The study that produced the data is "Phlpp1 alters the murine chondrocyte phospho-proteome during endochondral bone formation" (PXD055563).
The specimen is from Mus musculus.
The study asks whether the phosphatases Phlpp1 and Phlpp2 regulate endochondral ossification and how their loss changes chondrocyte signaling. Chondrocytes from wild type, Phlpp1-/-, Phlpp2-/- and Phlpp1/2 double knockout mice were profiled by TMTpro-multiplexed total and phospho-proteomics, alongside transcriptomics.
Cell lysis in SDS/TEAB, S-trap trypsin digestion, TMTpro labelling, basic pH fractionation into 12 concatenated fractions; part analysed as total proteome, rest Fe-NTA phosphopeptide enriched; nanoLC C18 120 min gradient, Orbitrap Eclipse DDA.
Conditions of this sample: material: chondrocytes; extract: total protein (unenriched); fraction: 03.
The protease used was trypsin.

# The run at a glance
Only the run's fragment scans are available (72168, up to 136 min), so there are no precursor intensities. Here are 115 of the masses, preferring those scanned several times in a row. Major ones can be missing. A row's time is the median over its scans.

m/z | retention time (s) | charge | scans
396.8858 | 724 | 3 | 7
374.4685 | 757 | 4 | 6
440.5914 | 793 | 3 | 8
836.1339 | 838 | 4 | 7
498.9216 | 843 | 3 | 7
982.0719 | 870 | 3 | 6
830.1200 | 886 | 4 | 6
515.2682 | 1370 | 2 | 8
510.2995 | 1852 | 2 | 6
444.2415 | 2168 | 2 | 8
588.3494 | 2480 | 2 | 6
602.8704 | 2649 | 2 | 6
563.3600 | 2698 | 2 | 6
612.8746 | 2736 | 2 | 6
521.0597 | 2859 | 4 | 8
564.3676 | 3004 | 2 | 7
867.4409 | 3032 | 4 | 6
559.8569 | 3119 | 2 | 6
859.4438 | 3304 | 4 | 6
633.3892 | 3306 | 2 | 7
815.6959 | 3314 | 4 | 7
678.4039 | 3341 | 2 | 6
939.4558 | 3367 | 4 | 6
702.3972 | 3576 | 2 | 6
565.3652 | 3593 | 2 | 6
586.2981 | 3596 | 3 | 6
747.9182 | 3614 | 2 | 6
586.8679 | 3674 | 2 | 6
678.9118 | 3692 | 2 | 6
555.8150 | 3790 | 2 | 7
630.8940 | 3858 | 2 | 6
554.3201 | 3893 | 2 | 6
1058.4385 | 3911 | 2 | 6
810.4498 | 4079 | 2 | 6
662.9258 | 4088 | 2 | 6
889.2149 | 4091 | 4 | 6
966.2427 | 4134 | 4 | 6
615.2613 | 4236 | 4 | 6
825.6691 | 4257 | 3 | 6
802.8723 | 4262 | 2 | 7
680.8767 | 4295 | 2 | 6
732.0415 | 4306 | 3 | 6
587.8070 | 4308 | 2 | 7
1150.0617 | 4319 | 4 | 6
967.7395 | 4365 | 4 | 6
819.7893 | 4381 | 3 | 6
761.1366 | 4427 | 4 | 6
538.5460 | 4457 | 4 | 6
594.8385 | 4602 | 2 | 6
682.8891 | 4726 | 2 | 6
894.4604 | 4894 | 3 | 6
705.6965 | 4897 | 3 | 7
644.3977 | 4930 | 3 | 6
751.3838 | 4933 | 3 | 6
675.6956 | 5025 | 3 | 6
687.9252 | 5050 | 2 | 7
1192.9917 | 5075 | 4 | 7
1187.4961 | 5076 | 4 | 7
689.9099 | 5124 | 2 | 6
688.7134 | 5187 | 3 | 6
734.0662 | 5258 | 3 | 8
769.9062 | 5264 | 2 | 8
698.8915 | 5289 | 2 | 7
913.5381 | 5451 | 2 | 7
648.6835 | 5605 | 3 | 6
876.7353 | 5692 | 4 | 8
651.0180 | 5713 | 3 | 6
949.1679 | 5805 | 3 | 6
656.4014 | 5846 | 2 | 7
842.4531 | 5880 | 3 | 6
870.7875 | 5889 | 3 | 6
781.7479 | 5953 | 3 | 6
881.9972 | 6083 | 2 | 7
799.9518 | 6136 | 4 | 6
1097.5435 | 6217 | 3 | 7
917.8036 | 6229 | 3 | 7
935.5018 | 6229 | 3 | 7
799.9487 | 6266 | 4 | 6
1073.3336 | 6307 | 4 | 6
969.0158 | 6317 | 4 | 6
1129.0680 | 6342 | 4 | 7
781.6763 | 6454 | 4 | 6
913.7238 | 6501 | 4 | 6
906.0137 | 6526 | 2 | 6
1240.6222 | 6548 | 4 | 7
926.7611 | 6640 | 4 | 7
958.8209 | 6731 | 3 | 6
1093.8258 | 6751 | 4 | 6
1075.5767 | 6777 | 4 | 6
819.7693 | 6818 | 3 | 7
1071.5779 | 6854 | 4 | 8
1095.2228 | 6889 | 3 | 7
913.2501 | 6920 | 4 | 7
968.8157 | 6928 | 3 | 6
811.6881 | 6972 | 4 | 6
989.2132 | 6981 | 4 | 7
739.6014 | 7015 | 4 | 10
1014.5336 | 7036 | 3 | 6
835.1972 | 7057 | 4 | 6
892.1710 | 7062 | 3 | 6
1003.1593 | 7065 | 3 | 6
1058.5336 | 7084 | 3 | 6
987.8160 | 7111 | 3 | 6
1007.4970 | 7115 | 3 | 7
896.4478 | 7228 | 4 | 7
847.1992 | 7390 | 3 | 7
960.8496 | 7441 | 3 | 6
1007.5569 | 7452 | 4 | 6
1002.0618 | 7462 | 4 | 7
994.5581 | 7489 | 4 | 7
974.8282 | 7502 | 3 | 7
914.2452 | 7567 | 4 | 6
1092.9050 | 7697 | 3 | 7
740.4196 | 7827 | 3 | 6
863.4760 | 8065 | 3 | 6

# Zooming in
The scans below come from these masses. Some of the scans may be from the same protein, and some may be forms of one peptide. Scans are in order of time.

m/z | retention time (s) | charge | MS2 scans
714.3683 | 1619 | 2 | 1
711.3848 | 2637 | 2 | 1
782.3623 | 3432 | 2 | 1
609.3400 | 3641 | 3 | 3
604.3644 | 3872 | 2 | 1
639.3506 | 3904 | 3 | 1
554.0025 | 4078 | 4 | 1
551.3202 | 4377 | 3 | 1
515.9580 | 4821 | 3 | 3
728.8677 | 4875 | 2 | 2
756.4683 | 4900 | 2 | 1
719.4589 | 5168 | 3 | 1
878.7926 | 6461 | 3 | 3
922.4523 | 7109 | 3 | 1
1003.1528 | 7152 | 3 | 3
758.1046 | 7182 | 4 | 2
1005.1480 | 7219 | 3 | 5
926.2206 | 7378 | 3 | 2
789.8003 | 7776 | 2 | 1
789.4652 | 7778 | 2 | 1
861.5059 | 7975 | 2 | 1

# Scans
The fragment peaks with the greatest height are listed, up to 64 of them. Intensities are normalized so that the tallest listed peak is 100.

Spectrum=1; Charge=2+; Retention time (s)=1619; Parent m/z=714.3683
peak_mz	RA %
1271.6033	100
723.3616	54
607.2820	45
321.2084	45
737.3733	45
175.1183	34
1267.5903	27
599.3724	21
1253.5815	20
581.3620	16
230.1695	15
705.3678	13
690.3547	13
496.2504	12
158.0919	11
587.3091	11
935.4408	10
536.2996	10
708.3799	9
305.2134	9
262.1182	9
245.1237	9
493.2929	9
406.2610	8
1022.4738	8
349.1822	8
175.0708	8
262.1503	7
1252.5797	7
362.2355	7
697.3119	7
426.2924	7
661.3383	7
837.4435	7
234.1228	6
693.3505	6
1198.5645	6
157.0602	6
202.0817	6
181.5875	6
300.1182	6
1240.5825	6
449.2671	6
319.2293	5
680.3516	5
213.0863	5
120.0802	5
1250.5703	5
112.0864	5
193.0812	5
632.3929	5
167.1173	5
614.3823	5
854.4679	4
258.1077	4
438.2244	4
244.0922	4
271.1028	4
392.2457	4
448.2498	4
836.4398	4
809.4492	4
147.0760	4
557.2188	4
Top candidate: (+304.21)-TSPDSTSSVSR
Confidence in the match: very strong, 99%
Runners-up: nothing close
What each peak is: imm(R-NH3) = 112.0864, y1-NH3 = 158.0919, y1 = 175.1183, y2-NH3 = 245.1237, y2 = 262.1503, internal-SPD = 300.1182, intact tag = 305.2134, b1 = 406.2610, y4 = 448.2498, b2 = 493.2929, b4 = 705.3678, y7 = 723.3616, y9 = 935.4408, y10 = 1022.4738

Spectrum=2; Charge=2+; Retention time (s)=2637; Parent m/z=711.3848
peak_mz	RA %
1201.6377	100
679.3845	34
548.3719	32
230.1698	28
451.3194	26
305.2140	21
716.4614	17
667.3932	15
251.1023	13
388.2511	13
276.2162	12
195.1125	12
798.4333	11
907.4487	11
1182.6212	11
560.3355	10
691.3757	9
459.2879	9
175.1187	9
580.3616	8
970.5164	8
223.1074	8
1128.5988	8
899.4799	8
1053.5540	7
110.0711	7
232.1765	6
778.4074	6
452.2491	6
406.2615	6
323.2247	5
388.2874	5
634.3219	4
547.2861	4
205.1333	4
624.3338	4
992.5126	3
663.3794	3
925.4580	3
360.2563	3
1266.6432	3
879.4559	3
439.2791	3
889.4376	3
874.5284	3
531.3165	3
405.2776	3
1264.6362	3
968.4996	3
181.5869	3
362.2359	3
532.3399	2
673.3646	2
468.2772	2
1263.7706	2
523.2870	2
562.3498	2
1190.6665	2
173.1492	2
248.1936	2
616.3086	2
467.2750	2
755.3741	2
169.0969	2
Top candidate: (+304.21)-M(+15.99)ATMSEK(+304.21)
Confidence in the match: very strong, 99%
Runners-up: nothing close
What each peak is: intact tag = 305.2140, y1 = 451.3194, b1 = 452.2491, b2-CH4SO = 459.2879, b2 = 523.2870, b3-CH4SO = 560.3355, y2-H2O = 562.3498, y2 = 580.3616, b3 = 624.3338, y3 = 667.3932, p-CH4SO^2+ = 679.3845, b4-CH4SO = 691.3757, b4 = 755.3741, b5-CH4SO = 778.4074, y4 = 798.4333, y5 = 899.4799, b6-CH4SO = 907.4487, y6 = 970.5164

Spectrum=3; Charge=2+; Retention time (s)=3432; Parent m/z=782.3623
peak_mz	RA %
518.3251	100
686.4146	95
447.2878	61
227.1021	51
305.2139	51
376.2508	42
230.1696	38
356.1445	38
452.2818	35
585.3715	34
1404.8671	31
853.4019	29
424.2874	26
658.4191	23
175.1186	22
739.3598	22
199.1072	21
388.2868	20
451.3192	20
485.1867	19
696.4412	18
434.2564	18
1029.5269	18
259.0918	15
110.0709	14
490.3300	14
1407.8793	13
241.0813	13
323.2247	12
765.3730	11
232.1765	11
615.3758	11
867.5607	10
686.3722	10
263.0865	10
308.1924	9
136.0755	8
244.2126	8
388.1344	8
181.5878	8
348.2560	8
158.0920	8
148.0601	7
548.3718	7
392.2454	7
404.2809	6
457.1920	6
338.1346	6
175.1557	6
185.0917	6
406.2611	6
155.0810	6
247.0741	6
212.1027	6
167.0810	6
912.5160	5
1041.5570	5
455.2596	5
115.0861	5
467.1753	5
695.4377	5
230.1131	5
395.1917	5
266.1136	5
Top candidate: (+304.21)-AAAPAPEEEMDE
Confidence in the match: very strong, 99%
Runners-up: nothing close
What each peak is: y1 = 148.0601, y2 = 263.0865, intact tag = 305.2139, internal-PEE-H2O = 338.1346, a1 = 348.2560, internal-PEE = 356.1445, b1 = 376.2508, internal-EEE = 388.1344, internal-PAPE = 395.1917, b2 = 447.2878, internal-PEEE = 485.1867, a3 = 490.3300, b3 = 518.3251, b4 = 615.3758, a5 = 658.4191, b5 = 686.4146, b7 = 912.5160, b8 = 1041.5570

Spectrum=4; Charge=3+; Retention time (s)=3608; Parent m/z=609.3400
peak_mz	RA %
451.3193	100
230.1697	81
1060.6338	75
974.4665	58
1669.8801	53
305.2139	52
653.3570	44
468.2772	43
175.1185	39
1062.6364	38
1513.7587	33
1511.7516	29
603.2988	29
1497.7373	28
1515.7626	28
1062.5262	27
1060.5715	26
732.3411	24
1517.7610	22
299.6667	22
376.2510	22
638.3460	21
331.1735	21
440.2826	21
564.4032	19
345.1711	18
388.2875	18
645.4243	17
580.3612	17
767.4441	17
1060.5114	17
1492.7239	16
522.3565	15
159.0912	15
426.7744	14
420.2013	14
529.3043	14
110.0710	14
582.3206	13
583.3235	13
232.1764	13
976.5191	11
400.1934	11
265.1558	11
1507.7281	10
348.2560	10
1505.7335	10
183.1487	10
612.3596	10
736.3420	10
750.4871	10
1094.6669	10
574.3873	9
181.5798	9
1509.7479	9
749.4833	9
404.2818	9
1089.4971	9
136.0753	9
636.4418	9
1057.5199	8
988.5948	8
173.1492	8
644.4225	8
Top candidate: (+304.21)-K(+304.21)DLEEWNQR
Confidence in the match: very strong, 99%
Runners-up: nothing close
What each peak is: imm(W) = 159.0912, y1 = 175.1185, intact tag = 305.2139, y3-NH3 = 400.1934, b2^2+ = 426.7744, y4 = 603.2988, b5^2+ = 612.3596, y5 = 732.3411, y7 = 974.4665, y8 = 1089.4971, b4 = 1094.6669

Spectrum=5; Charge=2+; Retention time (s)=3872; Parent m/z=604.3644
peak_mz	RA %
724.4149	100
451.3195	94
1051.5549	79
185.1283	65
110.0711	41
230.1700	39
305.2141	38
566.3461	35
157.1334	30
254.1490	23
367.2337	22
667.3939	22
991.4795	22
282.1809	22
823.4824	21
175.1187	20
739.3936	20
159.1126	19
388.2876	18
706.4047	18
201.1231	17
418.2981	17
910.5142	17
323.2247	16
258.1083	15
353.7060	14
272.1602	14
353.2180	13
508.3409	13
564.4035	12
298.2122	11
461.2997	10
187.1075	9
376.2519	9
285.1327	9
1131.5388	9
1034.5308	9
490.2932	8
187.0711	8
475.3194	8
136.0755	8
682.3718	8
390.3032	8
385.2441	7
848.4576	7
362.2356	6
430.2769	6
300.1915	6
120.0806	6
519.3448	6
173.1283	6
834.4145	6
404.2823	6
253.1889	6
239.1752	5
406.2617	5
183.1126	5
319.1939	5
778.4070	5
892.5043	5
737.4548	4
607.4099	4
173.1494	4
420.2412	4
Top candidate: LALSVGTDK(+304.21)
Confidence in the match: very strong, 99%
Runners-up: nothing close
What each peak is: a2 = 157.1334, internal-SV-CO = 159.1126, internal-LS-CO = 173.1283, internal-LS-H2O = 183.1126, b2 = 185.1283, internal-SV = 187.1075, internal-LS = 201.1231, internal-ALS-H2O = 254.1490, internal-ALS = 272.1602, internal-LSV-H2O = 282.1809, b3 = 298.2122, internal-LSV = 300.1915, intact tag = 305.2141, y4-H2O^2+ = 353.7060, b4-H2O = 367.2337, b4 = 385.2441, y1 = 451.3195, y2 = 566.3461, y3 = 667.3939, y4-H2O = 706.4047, y4 = 724.4149, b8-H2O = 739.3936, y5 = 823.4824, y6-H2O = 892.5043, y6 = 910.5142

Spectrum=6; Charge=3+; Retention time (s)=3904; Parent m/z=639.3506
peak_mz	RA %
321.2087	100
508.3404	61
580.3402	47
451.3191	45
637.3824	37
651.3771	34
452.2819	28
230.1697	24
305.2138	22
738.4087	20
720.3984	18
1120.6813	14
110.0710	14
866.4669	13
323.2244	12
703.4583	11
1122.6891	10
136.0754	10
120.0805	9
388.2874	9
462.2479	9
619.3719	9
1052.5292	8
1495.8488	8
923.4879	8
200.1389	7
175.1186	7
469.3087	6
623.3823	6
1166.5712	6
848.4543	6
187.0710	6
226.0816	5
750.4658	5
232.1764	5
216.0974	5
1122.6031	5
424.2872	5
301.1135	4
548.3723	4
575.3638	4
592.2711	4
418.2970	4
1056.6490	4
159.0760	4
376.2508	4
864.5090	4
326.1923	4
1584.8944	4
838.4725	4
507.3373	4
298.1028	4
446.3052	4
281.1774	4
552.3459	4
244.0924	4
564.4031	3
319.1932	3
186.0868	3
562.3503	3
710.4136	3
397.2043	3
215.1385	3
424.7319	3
Top candidate: (+304.21)-FQASQGENLEGK(+304.21)
Confidence in the match: very strong, 99%
Runners-up: nothing close
What each peak is: imm(F) = 120.0805, internal-AS = 159.0760, internal-QG = 186.0868, internal-GE = 187.0710, internal-SQ = 216.0974, internal-EN-H2O = 226.0816, internal-EN = 244.0924, internal-GEN = 301.1135, intact tag = 305.2138, y3^2+ = 319.1932, a1 = 424.2872, y1 = 451.3191, b1 = 452.2819, y2 = 508.3404, a2 = 552.3459, b2 = 580.3402, y3-H2O = 619.3719, a3 = 623.3823, y3 = 637.3824, b3 = 651.3771, a4 = 710.4136, b4-H2O = 720.3984, b4 = 738.4087, y4 = 750.4658, a5 = 838.4725, b5-H2O = 848.4543, y5 = 864.5090, b5 = 866.4669, b6 = 923.4879, b7 = 1052.5292, b8 = 1166.5712

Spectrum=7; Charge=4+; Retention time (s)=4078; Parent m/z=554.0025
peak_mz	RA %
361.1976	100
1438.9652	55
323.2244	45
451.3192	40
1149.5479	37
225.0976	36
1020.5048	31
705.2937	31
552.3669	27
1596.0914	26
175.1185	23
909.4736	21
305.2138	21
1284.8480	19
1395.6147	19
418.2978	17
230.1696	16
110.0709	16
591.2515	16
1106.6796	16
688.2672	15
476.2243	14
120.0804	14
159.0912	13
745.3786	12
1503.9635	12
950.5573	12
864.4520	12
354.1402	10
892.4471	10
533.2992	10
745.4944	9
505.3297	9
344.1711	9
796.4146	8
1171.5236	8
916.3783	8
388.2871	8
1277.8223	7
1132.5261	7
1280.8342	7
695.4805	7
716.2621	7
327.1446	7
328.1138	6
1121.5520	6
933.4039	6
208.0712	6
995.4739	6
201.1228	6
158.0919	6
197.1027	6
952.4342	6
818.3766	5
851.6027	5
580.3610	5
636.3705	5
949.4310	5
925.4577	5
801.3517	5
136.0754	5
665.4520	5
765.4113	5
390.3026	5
Top candidate: (+304.21)-SHESFQEMDLNDDWR
Confidence in the match: very strong, 99%
Runners-up: nothing close
What each peak is: imm(H) = 110.0709, imm(F) = 120.0804, y1-NH3 = 158.0919, imm(W) = 159.0912, y1 = 175.1185, intact tag = 305.2138, y2-NH3 = 344.1711, internal-HES = 354.1402, y2 = 361.1976, y3 = 476.2243, y4 = 591.2515, y5-NH3 = 688.2672, y5 = 705.2937, b4 = 745.3786, y6-NH3 = 801.3517, y6 = 818.3766, a5 = 864.4520, b5 = 892.4471, y7-NH3 = 916.3783, y7 = 933.4039, b6 = 1020.5048, a7 = 1121.5520, b7-NH3 = 1132.5261, b7 = 1149.5479, b9 = 1395.6147

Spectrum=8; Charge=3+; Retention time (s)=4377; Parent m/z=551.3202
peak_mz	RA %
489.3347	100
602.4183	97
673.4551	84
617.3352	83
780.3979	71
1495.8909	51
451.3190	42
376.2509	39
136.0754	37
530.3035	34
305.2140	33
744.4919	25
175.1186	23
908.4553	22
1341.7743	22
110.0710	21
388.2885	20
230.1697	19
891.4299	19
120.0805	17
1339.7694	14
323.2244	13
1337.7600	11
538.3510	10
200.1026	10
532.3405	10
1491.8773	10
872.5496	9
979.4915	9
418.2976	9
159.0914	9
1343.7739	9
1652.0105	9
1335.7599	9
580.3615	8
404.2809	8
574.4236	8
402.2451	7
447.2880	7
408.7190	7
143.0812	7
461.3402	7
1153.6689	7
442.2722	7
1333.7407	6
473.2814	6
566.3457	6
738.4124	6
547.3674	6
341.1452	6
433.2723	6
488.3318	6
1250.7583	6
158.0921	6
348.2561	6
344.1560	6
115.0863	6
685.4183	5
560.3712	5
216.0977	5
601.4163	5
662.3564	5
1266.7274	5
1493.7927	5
Top candidate: (+304.21)-ALIAAQYSGAQVR
Confidence in the match: very strong, 99%
Runners-up: nothing close
What each peak is: internal-AA-CO = 115.0863, imm(Y) = 136.0754, internal-AA = 143.0812, y1-NH3 = 158.0921, y1 = 175.1186, internal-AQ = 200.1026, internal-SGA = 216.0977, intact tag = 305.2140, internal-SGAQ = 344.1560, a1 = 348.2561, b1 = 376.2509, y3 = 402.2451, a2 = 461.3402, y4 = 473.2814, b2 = 489.3347, y5 = 530.3035, a3 = 574.4236, b3 = 602.4183, y6 = 617.3352, b4 = 673.4551, b5 = 744.4919, y7 = 780.3979, b6 = 872.5496, y8-NH3 = 891.4299, y8 = 908.4553, y9 = 979.4915

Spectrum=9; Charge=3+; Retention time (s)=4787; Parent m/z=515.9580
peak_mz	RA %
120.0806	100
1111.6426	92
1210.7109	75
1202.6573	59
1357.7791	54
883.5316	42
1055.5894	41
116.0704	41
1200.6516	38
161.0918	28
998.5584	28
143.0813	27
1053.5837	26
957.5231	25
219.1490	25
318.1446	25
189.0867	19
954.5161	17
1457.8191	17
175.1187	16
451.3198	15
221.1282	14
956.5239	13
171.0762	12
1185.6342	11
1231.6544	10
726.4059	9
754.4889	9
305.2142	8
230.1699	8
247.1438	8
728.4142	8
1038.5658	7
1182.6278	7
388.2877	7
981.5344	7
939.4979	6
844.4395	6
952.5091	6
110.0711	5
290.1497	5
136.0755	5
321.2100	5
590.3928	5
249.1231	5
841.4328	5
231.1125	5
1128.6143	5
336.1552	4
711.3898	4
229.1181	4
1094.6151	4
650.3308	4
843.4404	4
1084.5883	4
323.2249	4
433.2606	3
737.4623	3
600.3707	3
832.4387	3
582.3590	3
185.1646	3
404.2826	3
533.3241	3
Top candidate: STFVLDEFK(+304.21)R
Confidence in the match: very strong, 99%
Runners-up: nothing close
What each peak is: imm(F) = 120.0806, a2 = 161.0918, b2-H2O = 171.0762, y1 = 175.1187, b2 = 189.0867, internal-FV-CO = 219.1490, internal-TF-CO = 221.1282, internal-LD = 229.1181, internal-TF-H2O = 231.1125, internal-FV = 247.1438, internal-TF = 249.1231, intact tag = 305.2142, b3-H2O = 318.1446, b3 = 336.1552, y4-H2O^2+ = 433.2606, y2-NH3 = 590.3928, y3-NH3 = 737.4623, y3 = 754.4889, y4 = 883.5316, y5-NH3 = 981.5344, y5 = 998.5584, y6-NH3 = 1094.6151, y6 = 1111.6426, y7 = 1210.7109, y8 = 1357.7791

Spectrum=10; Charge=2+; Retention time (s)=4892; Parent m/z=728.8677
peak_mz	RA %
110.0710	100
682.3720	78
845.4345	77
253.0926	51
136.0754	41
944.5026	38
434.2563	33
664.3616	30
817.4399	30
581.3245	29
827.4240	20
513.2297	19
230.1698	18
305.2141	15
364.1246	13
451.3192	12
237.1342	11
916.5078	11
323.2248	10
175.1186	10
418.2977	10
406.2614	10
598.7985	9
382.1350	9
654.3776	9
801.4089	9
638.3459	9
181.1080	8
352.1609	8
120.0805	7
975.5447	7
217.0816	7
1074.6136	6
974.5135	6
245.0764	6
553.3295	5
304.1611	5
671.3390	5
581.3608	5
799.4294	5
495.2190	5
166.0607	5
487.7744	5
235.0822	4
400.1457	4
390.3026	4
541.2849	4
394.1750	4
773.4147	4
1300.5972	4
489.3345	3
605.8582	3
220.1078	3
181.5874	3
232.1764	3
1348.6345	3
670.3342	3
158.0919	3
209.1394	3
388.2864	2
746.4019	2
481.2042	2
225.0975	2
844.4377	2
Top candidate: (+304.21)-EFTYVHDEL
Confidence in the match: very strong, 99%
Runners-up: nothing close
What each peak is: imm(H) = 110.0710, imm(F) = 120.0805, imm(Y) = 136.0754, internal-VH-CO = 209.1394, internal-DE-CO = 217.0816, internal-HD-CO = 225.0975, internal-VH = 237.1342, internal-DE = 245.0764, internal-HD = 253.0926, intact tag = 305.2141, internal-VHD = 352.1609, internal-HDE-H2O = 364.1246, internal-HDE = 382.1350, a1 = 406.2614, b1 = 434.2563, internal-VHDE = 481.2042, y4-H2O = 495.2190, y4 = 513.2297, b6^2+ = 541.2849, a2 = 553.3295, b2 = 581.3245, b7^2+ = 598.7985, a3 = 654.3776, b3-H2O = 664.3616, b3 = 682.3720, a4 = 817.4399, b4-H2O = 827.4240, b4 = 845.4345, a5 = 916.5078, b5 = 944.5026

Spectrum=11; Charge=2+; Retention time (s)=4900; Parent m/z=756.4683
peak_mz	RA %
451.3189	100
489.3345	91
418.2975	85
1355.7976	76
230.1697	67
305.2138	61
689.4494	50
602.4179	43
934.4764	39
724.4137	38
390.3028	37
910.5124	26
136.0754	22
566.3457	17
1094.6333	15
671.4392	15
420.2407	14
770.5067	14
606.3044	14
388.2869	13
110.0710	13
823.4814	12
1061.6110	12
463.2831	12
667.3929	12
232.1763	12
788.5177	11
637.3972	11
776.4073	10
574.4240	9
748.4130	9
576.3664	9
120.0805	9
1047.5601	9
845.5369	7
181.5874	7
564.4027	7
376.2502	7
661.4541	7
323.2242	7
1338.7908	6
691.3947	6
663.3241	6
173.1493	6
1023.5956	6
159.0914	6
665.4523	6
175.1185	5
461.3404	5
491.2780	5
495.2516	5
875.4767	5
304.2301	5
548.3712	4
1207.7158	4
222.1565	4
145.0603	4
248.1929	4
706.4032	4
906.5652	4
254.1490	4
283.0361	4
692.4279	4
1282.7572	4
Compared with scan 5, the neutral mass is about 304.21 Da heavier. Recurring here: scan 5's y1, y2, y3, y4, y5 and y6. Moved by the same mass: that scan's b2 to 489.3345, b3 to 602.4179, b4 to 689.4494.
Top candidate: (+304.21)-LALSVGTDK(+304.21)
Confidence in the match: very strong, 99%
Runners-up: nothing close
What each peak is: intact tag = 305.2138, a1 = 390.3028, b1 = 418.2975, y1 = 451.3189, a2 = 461.3404, b2 = 489.3345, y2 = 566.3457, a3 = 574.4240, b3 = 602.4179, a4 = 661.4541, y3 = 667.3929, b4-H2O = 671.4392, b4 = 689.4494, y4-H2O = 706.4032, y4 = 724.4137, b5-H2O = 770.5067, b5 = 788.5177, y5 = 823.4814, b6 = 845.5369, y6 = 910.5124, y7 = 1023.5956, b8 = 1061.6110, y8 = 1094.6333

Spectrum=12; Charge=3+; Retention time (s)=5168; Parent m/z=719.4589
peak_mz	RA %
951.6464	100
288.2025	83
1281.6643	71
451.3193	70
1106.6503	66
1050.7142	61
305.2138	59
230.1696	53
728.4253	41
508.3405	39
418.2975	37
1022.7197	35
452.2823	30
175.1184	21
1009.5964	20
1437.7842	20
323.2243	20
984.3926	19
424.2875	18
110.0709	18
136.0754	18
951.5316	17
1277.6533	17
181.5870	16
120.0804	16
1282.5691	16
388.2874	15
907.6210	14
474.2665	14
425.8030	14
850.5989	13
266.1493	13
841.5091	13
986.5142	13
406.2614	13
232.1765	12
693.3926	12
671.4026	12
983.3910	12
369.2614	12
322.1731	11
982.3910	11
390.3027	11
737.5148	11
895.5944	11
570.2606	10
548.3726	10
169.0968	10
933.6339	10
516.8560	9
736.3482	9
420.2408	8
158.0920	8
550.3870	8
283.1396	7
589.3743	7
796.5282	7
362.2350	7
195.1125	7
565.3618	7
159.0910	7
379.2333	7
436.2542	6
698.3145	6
Top candidate: (+304.21)-K(+304.21)LTVPPALGYGK(+304.21)
Confidence in the match: very strong, 99%
Runners-up: nothing close
What each peak is: imm(Y) = 136.0754, internal-PPA = 266.1493, intact tag = 305.2138, b1^2+ = 369.2614, internal-PPAL = 379.2333, b2^2+ = 425.8030, internal-PPALG = 436.2542, y1 = 451.3193, y2 = 508.3405, b4-H2O^2+ = 516.8560, y3 = 671.4026, y4 = 728.4253, b1 = 737.5148, y5 = 841.5091, b2 = 850.5989, b3-H2O = 933.6339, b3 = 951.6464, y7 = 1009.5964, a4 = 1022.7197, b4 = 1050.7142, y8 = 1106.6503

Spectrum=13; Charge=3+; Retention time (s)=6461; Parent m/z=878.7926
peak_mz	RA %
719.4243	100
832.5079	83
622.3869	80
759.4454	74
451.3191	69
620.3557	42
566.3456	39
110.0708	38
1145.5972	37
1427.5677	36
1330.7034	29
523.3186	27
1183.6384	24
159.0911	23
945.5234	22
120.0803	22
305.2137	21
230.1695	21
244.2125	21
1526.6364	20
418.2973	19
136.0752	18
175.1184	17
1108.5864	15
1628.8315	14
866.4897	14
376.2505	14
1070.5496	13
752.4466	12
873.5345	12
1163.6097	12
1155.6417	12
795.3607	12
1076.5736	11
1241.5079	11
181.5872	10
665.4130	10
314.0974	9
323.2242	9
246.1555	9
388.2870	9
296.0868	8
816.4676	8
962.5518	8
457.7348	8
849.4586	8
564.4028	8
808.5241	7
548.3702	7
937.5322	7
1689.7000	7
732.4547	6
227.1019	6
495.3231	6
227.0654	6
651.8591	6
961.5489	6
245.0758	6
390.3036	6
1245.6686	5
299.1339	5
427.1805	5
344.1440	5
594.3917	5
Top candidate: (+304.21)-ISDVIEDSVVEDYNSVDK(+304.21)
Confidence in the match: very strong, 99%
Runners-up: nothing close
What each peak is: imm(Y) = 136.0752, intact tag = 305.2137, internal-VED = 344.1440, a1 = 390.3036, b1 = 418.2973, y1 = 451.3191, y2 = 566.3456, b3 = 620.3557, y3 = 665.4130, b4 = 719.4243, y4 = 752.4466, b5 = 832.5079, y5-NH3 = 849.4586, y5 = 866.4897, b6 = 961.5489, b7 = 1076.5736, b8-H2O = 1145.5972, b8 = 1163.6097

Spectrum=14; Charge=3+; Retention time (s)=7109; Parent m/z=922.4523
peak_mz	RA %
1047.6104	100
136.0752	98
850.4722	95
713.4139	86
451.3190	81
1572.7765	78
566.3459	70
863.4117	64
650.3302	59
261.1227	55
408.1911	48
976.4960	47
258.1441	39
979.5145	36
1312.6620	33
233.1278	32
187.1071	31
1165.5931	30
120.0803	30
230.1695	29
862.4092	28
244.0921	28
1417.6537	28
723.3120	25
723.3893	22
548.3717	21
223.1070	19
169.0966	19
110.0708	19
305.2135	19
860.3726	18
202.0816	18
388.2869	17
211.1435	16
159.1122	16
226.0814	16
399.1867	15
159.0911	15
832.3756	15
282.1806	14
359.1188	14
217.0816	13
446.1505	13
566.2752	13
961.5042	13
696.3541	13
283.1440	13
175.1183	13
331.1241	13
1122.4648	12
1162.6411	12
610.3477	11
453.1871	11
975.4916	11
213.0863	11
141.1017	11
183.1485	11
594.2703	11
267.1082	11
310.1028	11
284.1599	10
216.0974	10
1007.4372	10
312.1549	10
Top candidate: YSNEDTLSVALPYFWEHFDK(+304.21)
Confidence in the match: strong, 90%
Runners-up: nothing close
What each peak is: imm(H) = 110.0708, imm(F) = 120.0803, imm(Y) = 136.0752, imm(W) = 159.0911, a2 = 223.1070, internal-SVA = 258.1441, internal-ALP = 282.1806, intact tag = 305.2135, internal-SNE = 331.1241, internal-NED = 359.1188, internal-PYF = 408.1911, internal-SNED = 446.1505, y1 = 451.3190, internal-WEH = 453.1871, y2 = 566.3459, internal-PYFW = 594.2703, y3 = 713.4139, internal-PYFWE = 723.3120, y4 = 850.4722, internal-PYFWEH = 860.3726, y5-H2O = 961.5042, y5 = 979.5145, y6 = 1165.5931, y7 = 1312.6620, y9 = 1572.7765

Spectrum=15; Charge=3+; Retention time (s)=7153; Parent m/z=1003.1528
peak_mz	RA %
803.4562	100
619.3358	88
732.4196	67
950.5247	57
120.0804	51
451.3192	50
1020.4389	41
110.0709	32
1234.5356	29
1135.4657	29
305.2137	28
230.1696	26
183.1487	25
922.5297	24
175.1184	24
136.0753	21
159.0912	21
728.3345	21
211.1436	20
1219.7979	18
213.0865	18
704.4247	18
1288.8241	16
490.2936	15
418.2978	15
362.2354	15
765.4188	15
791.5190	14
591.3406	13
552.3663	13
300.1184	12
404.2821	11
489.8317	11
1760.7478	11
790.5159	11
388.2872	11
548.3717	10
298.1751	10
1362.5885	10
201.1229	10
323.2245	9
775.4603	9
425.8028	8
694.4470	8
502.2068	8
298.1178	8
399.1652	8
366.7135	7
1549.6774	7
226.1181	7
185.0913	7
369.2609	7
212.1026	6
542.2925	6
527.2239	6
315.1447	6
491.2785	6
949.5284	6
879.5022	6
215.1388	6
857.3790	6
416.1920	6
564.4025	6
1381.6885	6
Top candidate: (+304.21)-GQELAFPLSPDWQVDYESYTW(+15.99)R
Confidence in the match: moderate, 70%
Runners-up: something unlisted (very weak, 30%)
What each peak is: imm(F) = 120.0804, imm(Y) = 136.0753, imm(W) = 159.0912, y1 = 175.1184, internal-PL-CO = 183.1487, internal-SP = 185.0913, internal-LS = 201.1229, internal-PL = 211.1436, internal-PD = 213.0865, internal-PLS = 298.1751, internal-SPD = 300.1184, intact tag = 305.2137, internal-WQ = 315.1447, b1 = 362.2354, internal-PDW = 399.1652, b2 = 490.2936, y7-NH3^2+ = 502.2068, internal-PDWQ = 527.2239, a3 = 591.3406, b3 = 619.3358, a4 = 704.4247, y5 = 728.3345, b4 = 732.4196, a5 = 775.4603, b5 = 803.4562, y6 = 857.3790, a6 = 922.5297, b6 = 950.5247, y7 = 1020.4389, y8 = 1135.4657, y9 = 1234.5356, y10 = 1362.5885, y13 = 1760.7478

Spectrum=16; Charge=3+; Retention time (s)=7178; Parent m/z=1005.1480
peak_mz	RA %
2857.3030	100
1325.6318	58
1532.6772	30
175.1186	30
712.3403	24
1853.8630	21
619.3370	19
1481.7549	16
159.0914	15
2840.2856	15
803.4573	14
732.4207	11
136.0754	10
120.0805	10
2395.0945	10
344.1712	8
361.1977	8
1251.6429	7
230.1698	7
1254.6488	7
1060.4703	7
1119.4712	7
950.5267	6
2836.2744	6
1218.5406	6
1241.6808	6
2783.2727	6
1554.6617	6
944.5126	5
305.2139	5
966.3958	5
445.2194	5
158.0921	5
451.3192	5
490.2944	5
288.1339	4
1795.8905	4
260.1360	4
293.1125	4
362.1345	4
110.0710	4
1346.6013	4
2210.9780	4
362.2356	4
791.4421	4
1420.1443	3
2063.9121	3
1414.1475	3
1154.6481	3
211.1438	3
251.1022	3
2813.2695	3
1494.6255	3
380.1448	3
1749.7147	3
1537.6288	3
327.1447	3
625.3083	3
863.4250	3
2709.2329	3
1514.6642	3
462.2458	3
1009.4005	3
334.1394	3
Top candidate: (+304.21)-GQELAFPLSPDWQVDYESYTWR with a sodium ion in place of a proton (+21.982 Da) (unlocalised)
Confidence in the match: strong, 90%
Runners-up: nothing close
What each peak is: imm(F) = 120.0805, imm(Y) = 136.0754, y1-NH3 = 158.0921, imm(W) = 159.0914, y1 = 175.1186, internal-PL = 211.1438, internal-SY = 251.1022, internal-TW = 288.1339, internal-YE = 293.1125, intact tag = 305.2139, y2-NH3 = 344.1712, y2 = 361.1977, internal-YES-H2O = 362.1345, b1 = 362.2356, internal-YES = 380.1448, y3-NH3 = 445.2194, y3 = 462.2458, b2 = 490.2944, b3 = 619.3370, y4 = 625.3083, y5 = 712.3403, b4 = 732.4207, b5 = 803.4573, b6 = 950.5267, y8 = 1119.4712, y9 = 1218.5406, y10 = 1346.6013, b11 = 1481.7549, y11-H2O = 1514.6642, y11 = 1532.6772, y13-NH3 = 1749.7147, b13 = 1795.8905, y16 = 2063.9121, y17 = 2210.9780, y19 = 2395.0945

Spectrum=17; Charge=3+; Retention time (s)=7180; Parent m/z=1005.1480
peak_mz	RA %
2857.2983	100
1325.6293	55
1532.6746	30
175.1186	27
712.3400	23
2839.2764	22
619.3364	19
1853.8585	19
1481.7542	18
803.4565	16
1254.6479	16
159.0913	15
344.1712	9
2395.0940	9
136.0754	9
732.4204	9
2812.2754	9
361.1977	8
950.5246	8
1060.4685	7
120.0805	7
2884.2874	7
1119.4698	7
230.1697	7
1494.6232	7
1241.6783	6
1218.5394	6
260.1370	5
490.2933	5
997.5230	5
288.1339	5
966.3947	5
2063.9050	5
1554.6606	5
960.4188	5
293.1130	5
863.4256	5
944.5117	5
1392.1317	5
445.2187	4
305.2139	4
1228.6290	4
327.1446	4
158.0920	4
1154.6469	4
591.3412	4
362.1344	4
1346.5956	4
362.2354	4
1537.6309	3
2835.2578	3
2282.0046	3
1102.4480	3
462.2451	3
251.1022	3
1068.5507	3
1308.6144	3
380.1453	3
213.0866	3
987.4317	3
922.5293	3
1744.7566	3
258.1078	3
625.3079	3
The same precursor as scan 16 and at about the same time. Shared peaks include that scan's y4, y5, y8, y9, y10, y11, y16 and y19.
Top candidate: (+304.21)-GQELAFPLSPDWQVDYESYTWR with a sodium ion in place of a proton (+21.982 Da) (unlocalised)
Confidence in the match: strong, 90%
Runners-up: nothing close
What each peak is: imm(F) = 120.0805, imm(Y) = 136.0754, y1-NH3 = 158.0920, imm(W) = 159.0913, y1 = 175.1186, internal-SY = 251.1022, internal-QE = 258.1078, internal-TW-CO = 260.1370, internal-TW = 288.1339, internal-YE = 293.1130, intact tag = 305.2139, y2-NH3 = 344.1712, y2 = 361.1977, internal-YES-H2O = 362.1344, b1 = 362.2354, internal-YES = 380.1453, y3-NH3 = 445.2187, y3 = 462.2451, b2 = 490.2933, a3 = 591.3412, b3 = 619.3364, y4 = 625.3079, y5 = 712.3400, b4 = 732.4204, b5 = 803.4565, a6 = 922.5293, b6 = 950.5246, y8-NH3 = 1102.4480, y8 = 1119.4698, y9 = 1218.5394, y10 = 1346.5956, b11 = 1481.7542, y11 = 1532.6746, y16 = 2063.9050, y18 = 2282.0046, y19 = 2395.0940

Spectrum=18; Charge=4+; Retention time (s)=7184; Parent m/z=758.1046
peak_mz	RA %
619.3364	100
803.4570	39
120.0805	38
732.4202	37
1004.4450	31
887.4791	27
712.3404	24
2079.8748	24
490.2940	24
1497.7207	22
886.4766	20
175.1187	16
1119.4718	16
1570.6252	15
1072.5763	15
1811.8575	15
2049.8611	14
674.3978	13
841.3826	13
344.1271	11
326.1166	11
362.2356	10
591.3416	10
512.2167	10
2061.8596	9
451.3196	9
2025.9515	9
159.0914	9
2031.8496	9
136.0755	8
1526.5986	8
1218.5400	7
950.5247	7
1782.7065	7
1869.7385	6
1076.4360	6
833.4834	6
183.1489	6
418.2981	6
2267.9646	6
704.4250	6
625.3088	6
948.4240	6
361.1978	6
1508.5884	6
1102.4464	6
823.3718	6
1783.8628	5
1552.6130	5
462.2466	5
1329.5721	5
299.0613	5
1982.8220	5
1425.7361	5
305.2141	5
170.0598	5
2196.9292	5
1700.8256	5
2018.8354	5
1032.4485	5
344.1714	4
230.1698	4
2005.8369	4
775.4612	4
Compared with scan 16, this peptide measures about 15.97 Da heavier. Shared peaks include that scan's b6, y1, y2, y3, y4, y5, y8 and y9. Shifted by that mass: scan 16's b11 to 1497.7207, b13 to 1811.8575, y16 to 2079.8748.
Top candidate: (+304.21)-GQELAFPLSPDWQVDYESYTWR, carrying a calcium ion in place of two protons (+37.947 Da) at an undetermined site
Confidence in the match: strong, 90%
Runners-up: nothing close
What each peak is: imm(F) = 120.0805, imm(Y) = 136.0755, imm(W) = 159.0914, y1 = 175.1187, intact tag = 305.2141, y2-NH3 = 344.1714, y2 = 361.1978, b1 = 362.2356, y3 = 462.2466, b2 = 490.2940, a3 = 591.3416, b3 = 619.3364, y4 = 625.3088, a4 = 704.4250, y5 = 712.3404, b4 = 732.4202, a5 = 775.4612, b5 = 803.4570, y6-H2O = 823.3718, y6 = 841.3826, b6 = 950.5247, y7 = 1004.4450, y8-NH3 = 1102.4464, y8 = 1119.4718, y9 = 1218.5400, y10-NH3 = 1329.5721, b11 = 1497.7207, y13 = 1782.7065, a13 = 1783.8628, b13 = 1811.8575, y14 = 1869.7385, y15 = 1982.8220, b15 = 2025.9515, y16-H2O = 2061.8596, y16 = 2079.8748

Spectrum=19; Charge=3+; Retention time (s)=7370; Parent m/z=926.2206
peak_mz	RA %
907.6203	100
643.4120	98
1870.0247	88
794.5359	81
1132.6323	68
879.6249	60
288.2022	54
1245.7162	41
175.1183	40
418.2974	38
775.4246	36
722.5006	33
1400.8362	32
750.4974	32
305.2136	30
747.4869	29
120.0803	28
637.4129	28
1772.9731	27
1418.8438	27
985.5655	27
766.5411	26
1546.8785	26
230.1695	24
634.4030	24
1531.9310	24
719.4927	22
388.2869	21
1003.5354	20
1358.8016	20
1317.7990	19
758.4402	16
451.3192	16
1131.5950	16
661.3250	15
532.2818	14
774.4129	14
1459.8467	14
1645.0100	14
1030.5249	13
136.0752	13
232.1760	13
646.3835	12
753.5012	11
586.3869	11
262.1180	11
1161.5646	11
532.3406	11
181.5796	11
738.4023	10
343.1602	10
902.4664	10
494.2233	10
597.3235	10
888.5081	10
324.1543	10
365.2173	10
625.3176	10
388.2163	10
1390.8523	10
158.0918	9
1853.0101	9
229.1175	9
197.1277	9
Top candidate: (+304.21)-GK(+304.21)IPPESTLIFNIDLLEIR
Confidence in the match: very strong, 99%
Runners-up: nothing close
What each peak is: imm(F) = 120.0803, y1-NH3 = 158.0918, y1 = 175.1183, internal-ID = 229.1175, internal-FN = 262.1180, y2 = 288.2022, intact tag = 305.2136, internal-PPE = 324.1543, internal-NID = 343.1602, internal-PPESTL = 625.3176, y5 = 643.4120, y6 = 758.4402, a2 = 766.5411, b2 = 794.5359, a3 = 879.6249, b3 = 907.6203, y8 = 985.5655, y9 = 1132.6323, y10 = 1245.7162, b7 = 1317.7990, y11 = 1358.8016, a8 = 1390.8523, b8-H2O = 1400.8362, b8 = 1418.8438, y12 = 1459.8467, b9 = 1531.9310, y13 = 1546.8785, b10 = 1645.0100, y15 = 1772.9731, y16-NH3 = 1853.0101, y16 = 1870.0247
Further peaks fit a co-eluting peptide: (+304.21)-INNEIDQLMNQMQQIETQQR, charge 3, m/z 926.80; its peaks: y4 = 532.2818, b2 = 532.3406, b3 = 646.3835, y5 = 661.3250, y6 = 774.4129, b4 = 775.4246, b5 = 888.5081, y7 = 902.4664, b6 = 1003.5354, y8 = 1030.5249, b7 = 1131.5950, y9 = 1161.5646

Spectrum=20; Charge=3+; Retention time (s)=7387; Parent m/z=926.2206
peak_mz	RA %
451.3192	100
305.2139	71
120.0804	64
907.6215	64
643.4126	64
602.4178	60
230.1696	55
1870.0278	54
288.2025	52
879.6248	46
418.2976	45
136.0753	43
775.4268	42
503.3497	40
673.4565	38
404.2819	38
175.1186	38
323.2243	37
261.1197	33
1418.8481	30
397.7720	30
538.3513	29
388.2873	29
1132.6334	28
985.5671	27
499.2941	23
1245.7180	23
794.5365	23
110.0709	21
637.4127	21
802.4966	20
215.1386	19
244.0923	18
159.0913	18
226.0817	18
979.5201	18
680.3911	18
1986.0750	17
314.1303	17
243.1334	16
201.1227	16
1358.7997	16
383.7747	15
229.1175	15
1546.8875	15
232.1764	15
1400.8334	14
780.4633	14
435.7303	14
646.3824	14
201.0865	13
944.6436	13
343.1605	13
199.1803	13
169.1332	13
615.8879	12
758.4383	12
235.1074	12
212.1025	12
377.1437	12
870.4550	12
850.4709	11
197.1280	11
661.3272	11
The same precursor as scan 19 and at about the same time. Shared peaks include scan 19's y5, y6, y8, y9, y10, y11, y13 and y16.
Top candidate: (+304.21)-GK(+304.21)IPPESTLIFNIDLLEIR
Confidence in the match: very strong, 99%
Runners-up: nothing close
What each peak is: imm(F) = 120.0804, y1 = 175.1186, y2 = 288.2025, intact tag = 305.2139, internal-NID = 343.1605, b2^2+ = 397.7720, b6^2+ = 615.8879, y5 = 643.4126, y6 = 758.4383, b2 = 794.5365, a3 = 879.6248, b3 = 907.6215, y8 = 985.5671, y9 = 1132.6334, y10 = 1245.7180, y11 = 1358.7997, b8-H2O = 1400.8334, b8 = 1418.8481, y13 = 1546.8875, y16 = 1870.0278

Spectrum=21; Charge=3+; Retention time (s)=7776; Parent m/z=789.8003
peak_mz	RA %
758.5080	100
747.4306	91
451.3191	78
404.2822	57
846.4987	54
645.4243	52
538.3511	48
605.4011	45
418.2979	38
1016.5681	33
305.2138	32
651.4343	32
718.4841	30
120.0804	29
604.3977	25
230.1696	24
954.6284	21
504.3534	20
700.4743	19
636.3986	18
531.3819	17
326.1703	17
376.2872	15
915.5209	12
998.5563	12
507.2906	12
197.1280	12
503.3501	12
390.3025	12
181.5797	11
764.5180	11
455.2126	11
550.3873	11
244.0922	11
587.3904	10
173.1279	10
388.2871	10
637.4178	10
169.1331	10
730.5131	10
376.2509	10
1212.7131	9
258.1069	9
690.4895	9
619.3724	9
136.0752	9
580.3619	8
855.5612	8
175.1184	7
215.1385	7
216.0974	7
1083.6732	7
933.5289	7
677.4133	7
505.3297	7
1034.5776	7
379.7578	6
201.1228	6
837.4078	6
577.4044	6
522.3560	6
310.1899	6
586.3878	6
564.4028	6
Top candidate: (+304.21)-IINLPVEEFNELLSK(+304.21) with an M+1 precursor
Confidence in the match: very strong, 99%
Runners-up: nothing close
What each peak is: imm(F) = 120.0804, intact tag = 305.2138, internal-PVE = 326.1703, a1 = 390.3025, b1 = 418.2979, y1 = 451.3191, internal-PVEE = 455.2126, b2 = 531.3819, y2 = 538.3511, b3 = 645.4243, y3 = 651.4343, a4 = 730.5131, b4 = 758.5080, y4 = 764.5180, b5 = 855.5612, b6 = 954.6284, b7 = 1083.6732, b8 = 1212.7131

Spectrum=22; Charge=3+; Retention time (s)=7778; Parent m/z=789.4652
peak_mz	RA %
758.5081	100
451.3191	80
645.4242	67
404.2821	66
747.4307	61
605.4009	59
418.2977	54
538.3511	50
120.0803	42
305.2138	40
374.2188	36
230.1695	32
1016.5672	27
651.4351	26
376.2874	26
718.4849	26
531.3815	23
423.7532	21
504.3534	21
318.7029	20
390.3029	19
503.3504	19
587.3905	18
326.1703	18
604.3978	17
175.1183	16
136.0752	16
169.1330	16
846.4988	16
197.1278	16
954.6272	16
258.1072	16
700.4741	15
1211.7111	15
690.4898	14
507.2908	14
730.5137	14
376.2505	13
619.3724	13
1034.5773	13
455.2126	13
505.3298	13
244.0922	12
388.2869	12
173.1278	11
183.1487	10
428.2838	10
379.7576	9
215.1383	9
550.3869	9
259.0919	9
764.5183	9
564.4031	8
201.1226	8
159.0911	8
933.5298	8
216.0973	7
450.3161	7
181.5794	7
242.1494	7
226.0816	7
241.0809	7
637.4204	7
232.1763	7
Top candidate: (+304.21)-IINLPVEEFNELLSK(+304.21)
Confidence in the match: very strong, 99%
Runners-up: nothing close
What each peak is: imm(F) = 120.0803, intact tag = 305.2138, internal-PVE = 326.1703, a1 = 390.3029, b1 = 418.2977, y1 = 451.3191, internal-PVEE = 455.2126, b2 = 531.3815, y2 = 538.3511, b3 = 645.4242, y3 = 651.4351, a4 = 730.5137, b4 = 758.5081, y4 = 764.5183, b6 = 954.6272

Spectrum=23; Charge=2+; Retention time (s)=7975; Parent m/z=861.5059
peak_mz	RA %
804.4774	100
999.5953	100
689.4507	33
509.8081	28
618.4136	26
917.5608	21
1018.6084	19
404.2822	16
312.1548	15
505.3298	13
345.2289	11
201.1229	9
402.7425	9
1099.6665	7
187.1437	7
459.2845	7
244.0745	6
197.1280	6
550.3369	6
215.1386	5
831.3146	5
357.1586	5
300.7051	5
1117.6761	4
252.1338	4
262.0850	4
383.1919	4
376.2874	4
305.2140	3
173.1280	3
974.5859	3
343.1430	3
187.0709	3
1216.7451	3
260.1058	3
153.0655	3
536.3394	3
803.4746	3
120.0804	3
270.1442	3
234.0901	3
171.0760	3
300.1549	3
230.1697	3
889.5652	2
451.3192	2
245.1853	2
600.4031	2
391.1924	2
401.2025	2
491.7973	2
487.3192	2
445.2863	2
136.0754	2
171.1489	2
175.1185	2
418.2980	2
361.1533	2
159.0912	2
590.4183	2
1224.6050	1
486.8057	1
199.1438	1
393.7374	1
Top candidate: (+304.21)-VTLADITVVC(+57.02)TLL
Confidence in the match: very strong, 99%
Runners-up: nothing close
What each peak is: internal-VV-CO = 171.1489, internal-TV-CO = 173.1280, internal-AD = 187.0709, internal-TL-CO = 187.1437, internal-TL-H2O = 197.1280, internal-VV = 199.1438, internal-TV = 201.1229, internal-TL = 215.1386, internal-C(+57.02)T-CO = 234.0901, internal-C(+57.02)T-H2O = 244.0745, y2 = 245.1853, internal-VC(+57.02) = 260.1058, internal-C(+57.02)T = 262.0850, internal-LAD = 300.1549, intact tag = 305.2140, internal-VC(+57.02)T-H2O = 343.1430, internal-VC(+57.02)T = 361.1533, a1 = 376.2874, internal-TLAD = 401.2025, b1 = 404.2822, b2-H2O = 487.3192, b2 = 505.3298, a3 = 590.4183, b3-H2O = 600.4031, b3 = 618.4136, b4 = 689.4507, b5 = 804.4774, a6 = 889.5652, b6 = 917.5608, b7 = 1018.6084, b8-H2O = 1099.6665, b8 = 1117.6761, b9 = 1216.7451

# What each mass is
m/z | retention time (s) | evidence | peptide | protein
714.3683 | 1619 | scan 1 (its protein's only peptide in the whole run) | (+304.21)-TSPDSTSSVSR | Sgo2a (rests on one peptide)
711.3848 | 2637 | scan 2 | (+304.21)-M(+15.99)ATMSEK(+304.21) | Pak1ip1
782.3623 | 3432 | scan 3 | (+304.21)-AAAPAPEEEMDE | Eef1g
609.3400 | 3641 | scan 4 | (+304.21)-K(+304.21)DLEEWNQR | Cltb
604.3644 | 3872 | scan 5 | LALSVGTDK(+304.21) | Pak1ip1
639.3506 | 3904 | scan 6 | (+304.21)-FQASQGENLEGK(+304.21) | Pogz
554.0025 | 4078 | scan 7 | (+304.21)-SHESFQEMDLNDDWR | Fkbp14
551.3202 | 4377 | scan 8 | (+304.21)-ALIAAQYSGAQVR | Eef1g
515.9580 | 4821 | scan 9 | STFVLDEFK(+304.21)R | Eef1g
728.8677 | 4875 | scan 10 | (+304.21)-EFTYVHDEL | Fkbp14
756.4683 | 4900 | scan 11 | (+304.21)-LALSVGTDK(+304.21) | Pak1ip1
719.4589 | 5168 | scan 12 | (+304.21)-K(+304.21)LTVPPALGYGK(+304.21) | Fkbp14
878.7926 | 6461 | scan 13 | (+304.21)-ISDVIEDSVVEDYNSVDK(+304.21) | Pogz
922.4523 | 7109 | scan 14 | YSNEDTLSVALPYFWEHFDK(+304.21) | Eef1g
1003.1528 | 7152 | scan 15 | (+304.21)-GQELAFPLSPDWQVDYESYTW(+15.99)R (uncertain) | Eef1g, if the peptide is right
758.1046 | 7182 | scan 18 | (+304.21)-GQELAFPLSPDWQVDYESYTWR with a calcium ion in place of two protons (+37.947 Da); the site is not settled | Eef1g
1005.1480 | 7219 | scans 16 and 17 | (+304.21)-GQELAFPLSPDWQVDYESYTWR with a sodium ion in place of a proton (+21.982 Da); the site is not settled | Eef1g
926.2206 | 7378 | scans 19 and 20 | (+304.21)-GK(+304.21)IPPESTLIFNIDLLEIR | Fkbp14
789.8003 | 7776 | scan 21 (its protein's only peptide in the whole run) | (+304.21)-IINLPVEEFNELLSK(+304.21) with an M+1 precursor | Nfe2l1 (rests on one peptide)
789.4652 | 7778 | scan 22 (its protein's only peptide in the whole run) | (+304.21)-IINLPVEEFNELLSK(+304.21) | Nfe2l1 (rests on one peptide)
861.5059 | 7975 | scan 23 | (+304.21)-VTLADITVVC(+57.02)TLL | Eef1g

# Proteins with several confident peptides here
- Scans 2, 5 and 11: 2 peptides of p21-activated protein kinase-interacting protein 1 (Pak1ip1, Q9DCE5). These scans cover residues 137-145 and 370-376 of its 382 residues.
- Scans 3, 8, 9, 14, 16, 17, 18 and 23: 6 peptides of Elongation factor 1-gamma (Eef1g, Q9D8N0). These scans cover residues 18-30, 157-169, 254-265, 286-295, 297-316 and 379-400 of its 437 residues. Scan 15 may belong here too.
- Scans 6 and 13: 2 peptides of Pogo transposable element with ZNF domain (Pogz, Q8BZH4). These scans cover residues 21-38 and 1006-1017 of its 1409 residues.
- Scans 7, 10, 12, 19 and 20: 4 peptides of Peptidyl-prolyl cis-trans isomerase FKBP14 (Fkbp14, P59024). These scans cover residues 102-113, 117-135, 140-154 and 203-211 of its 211 residues.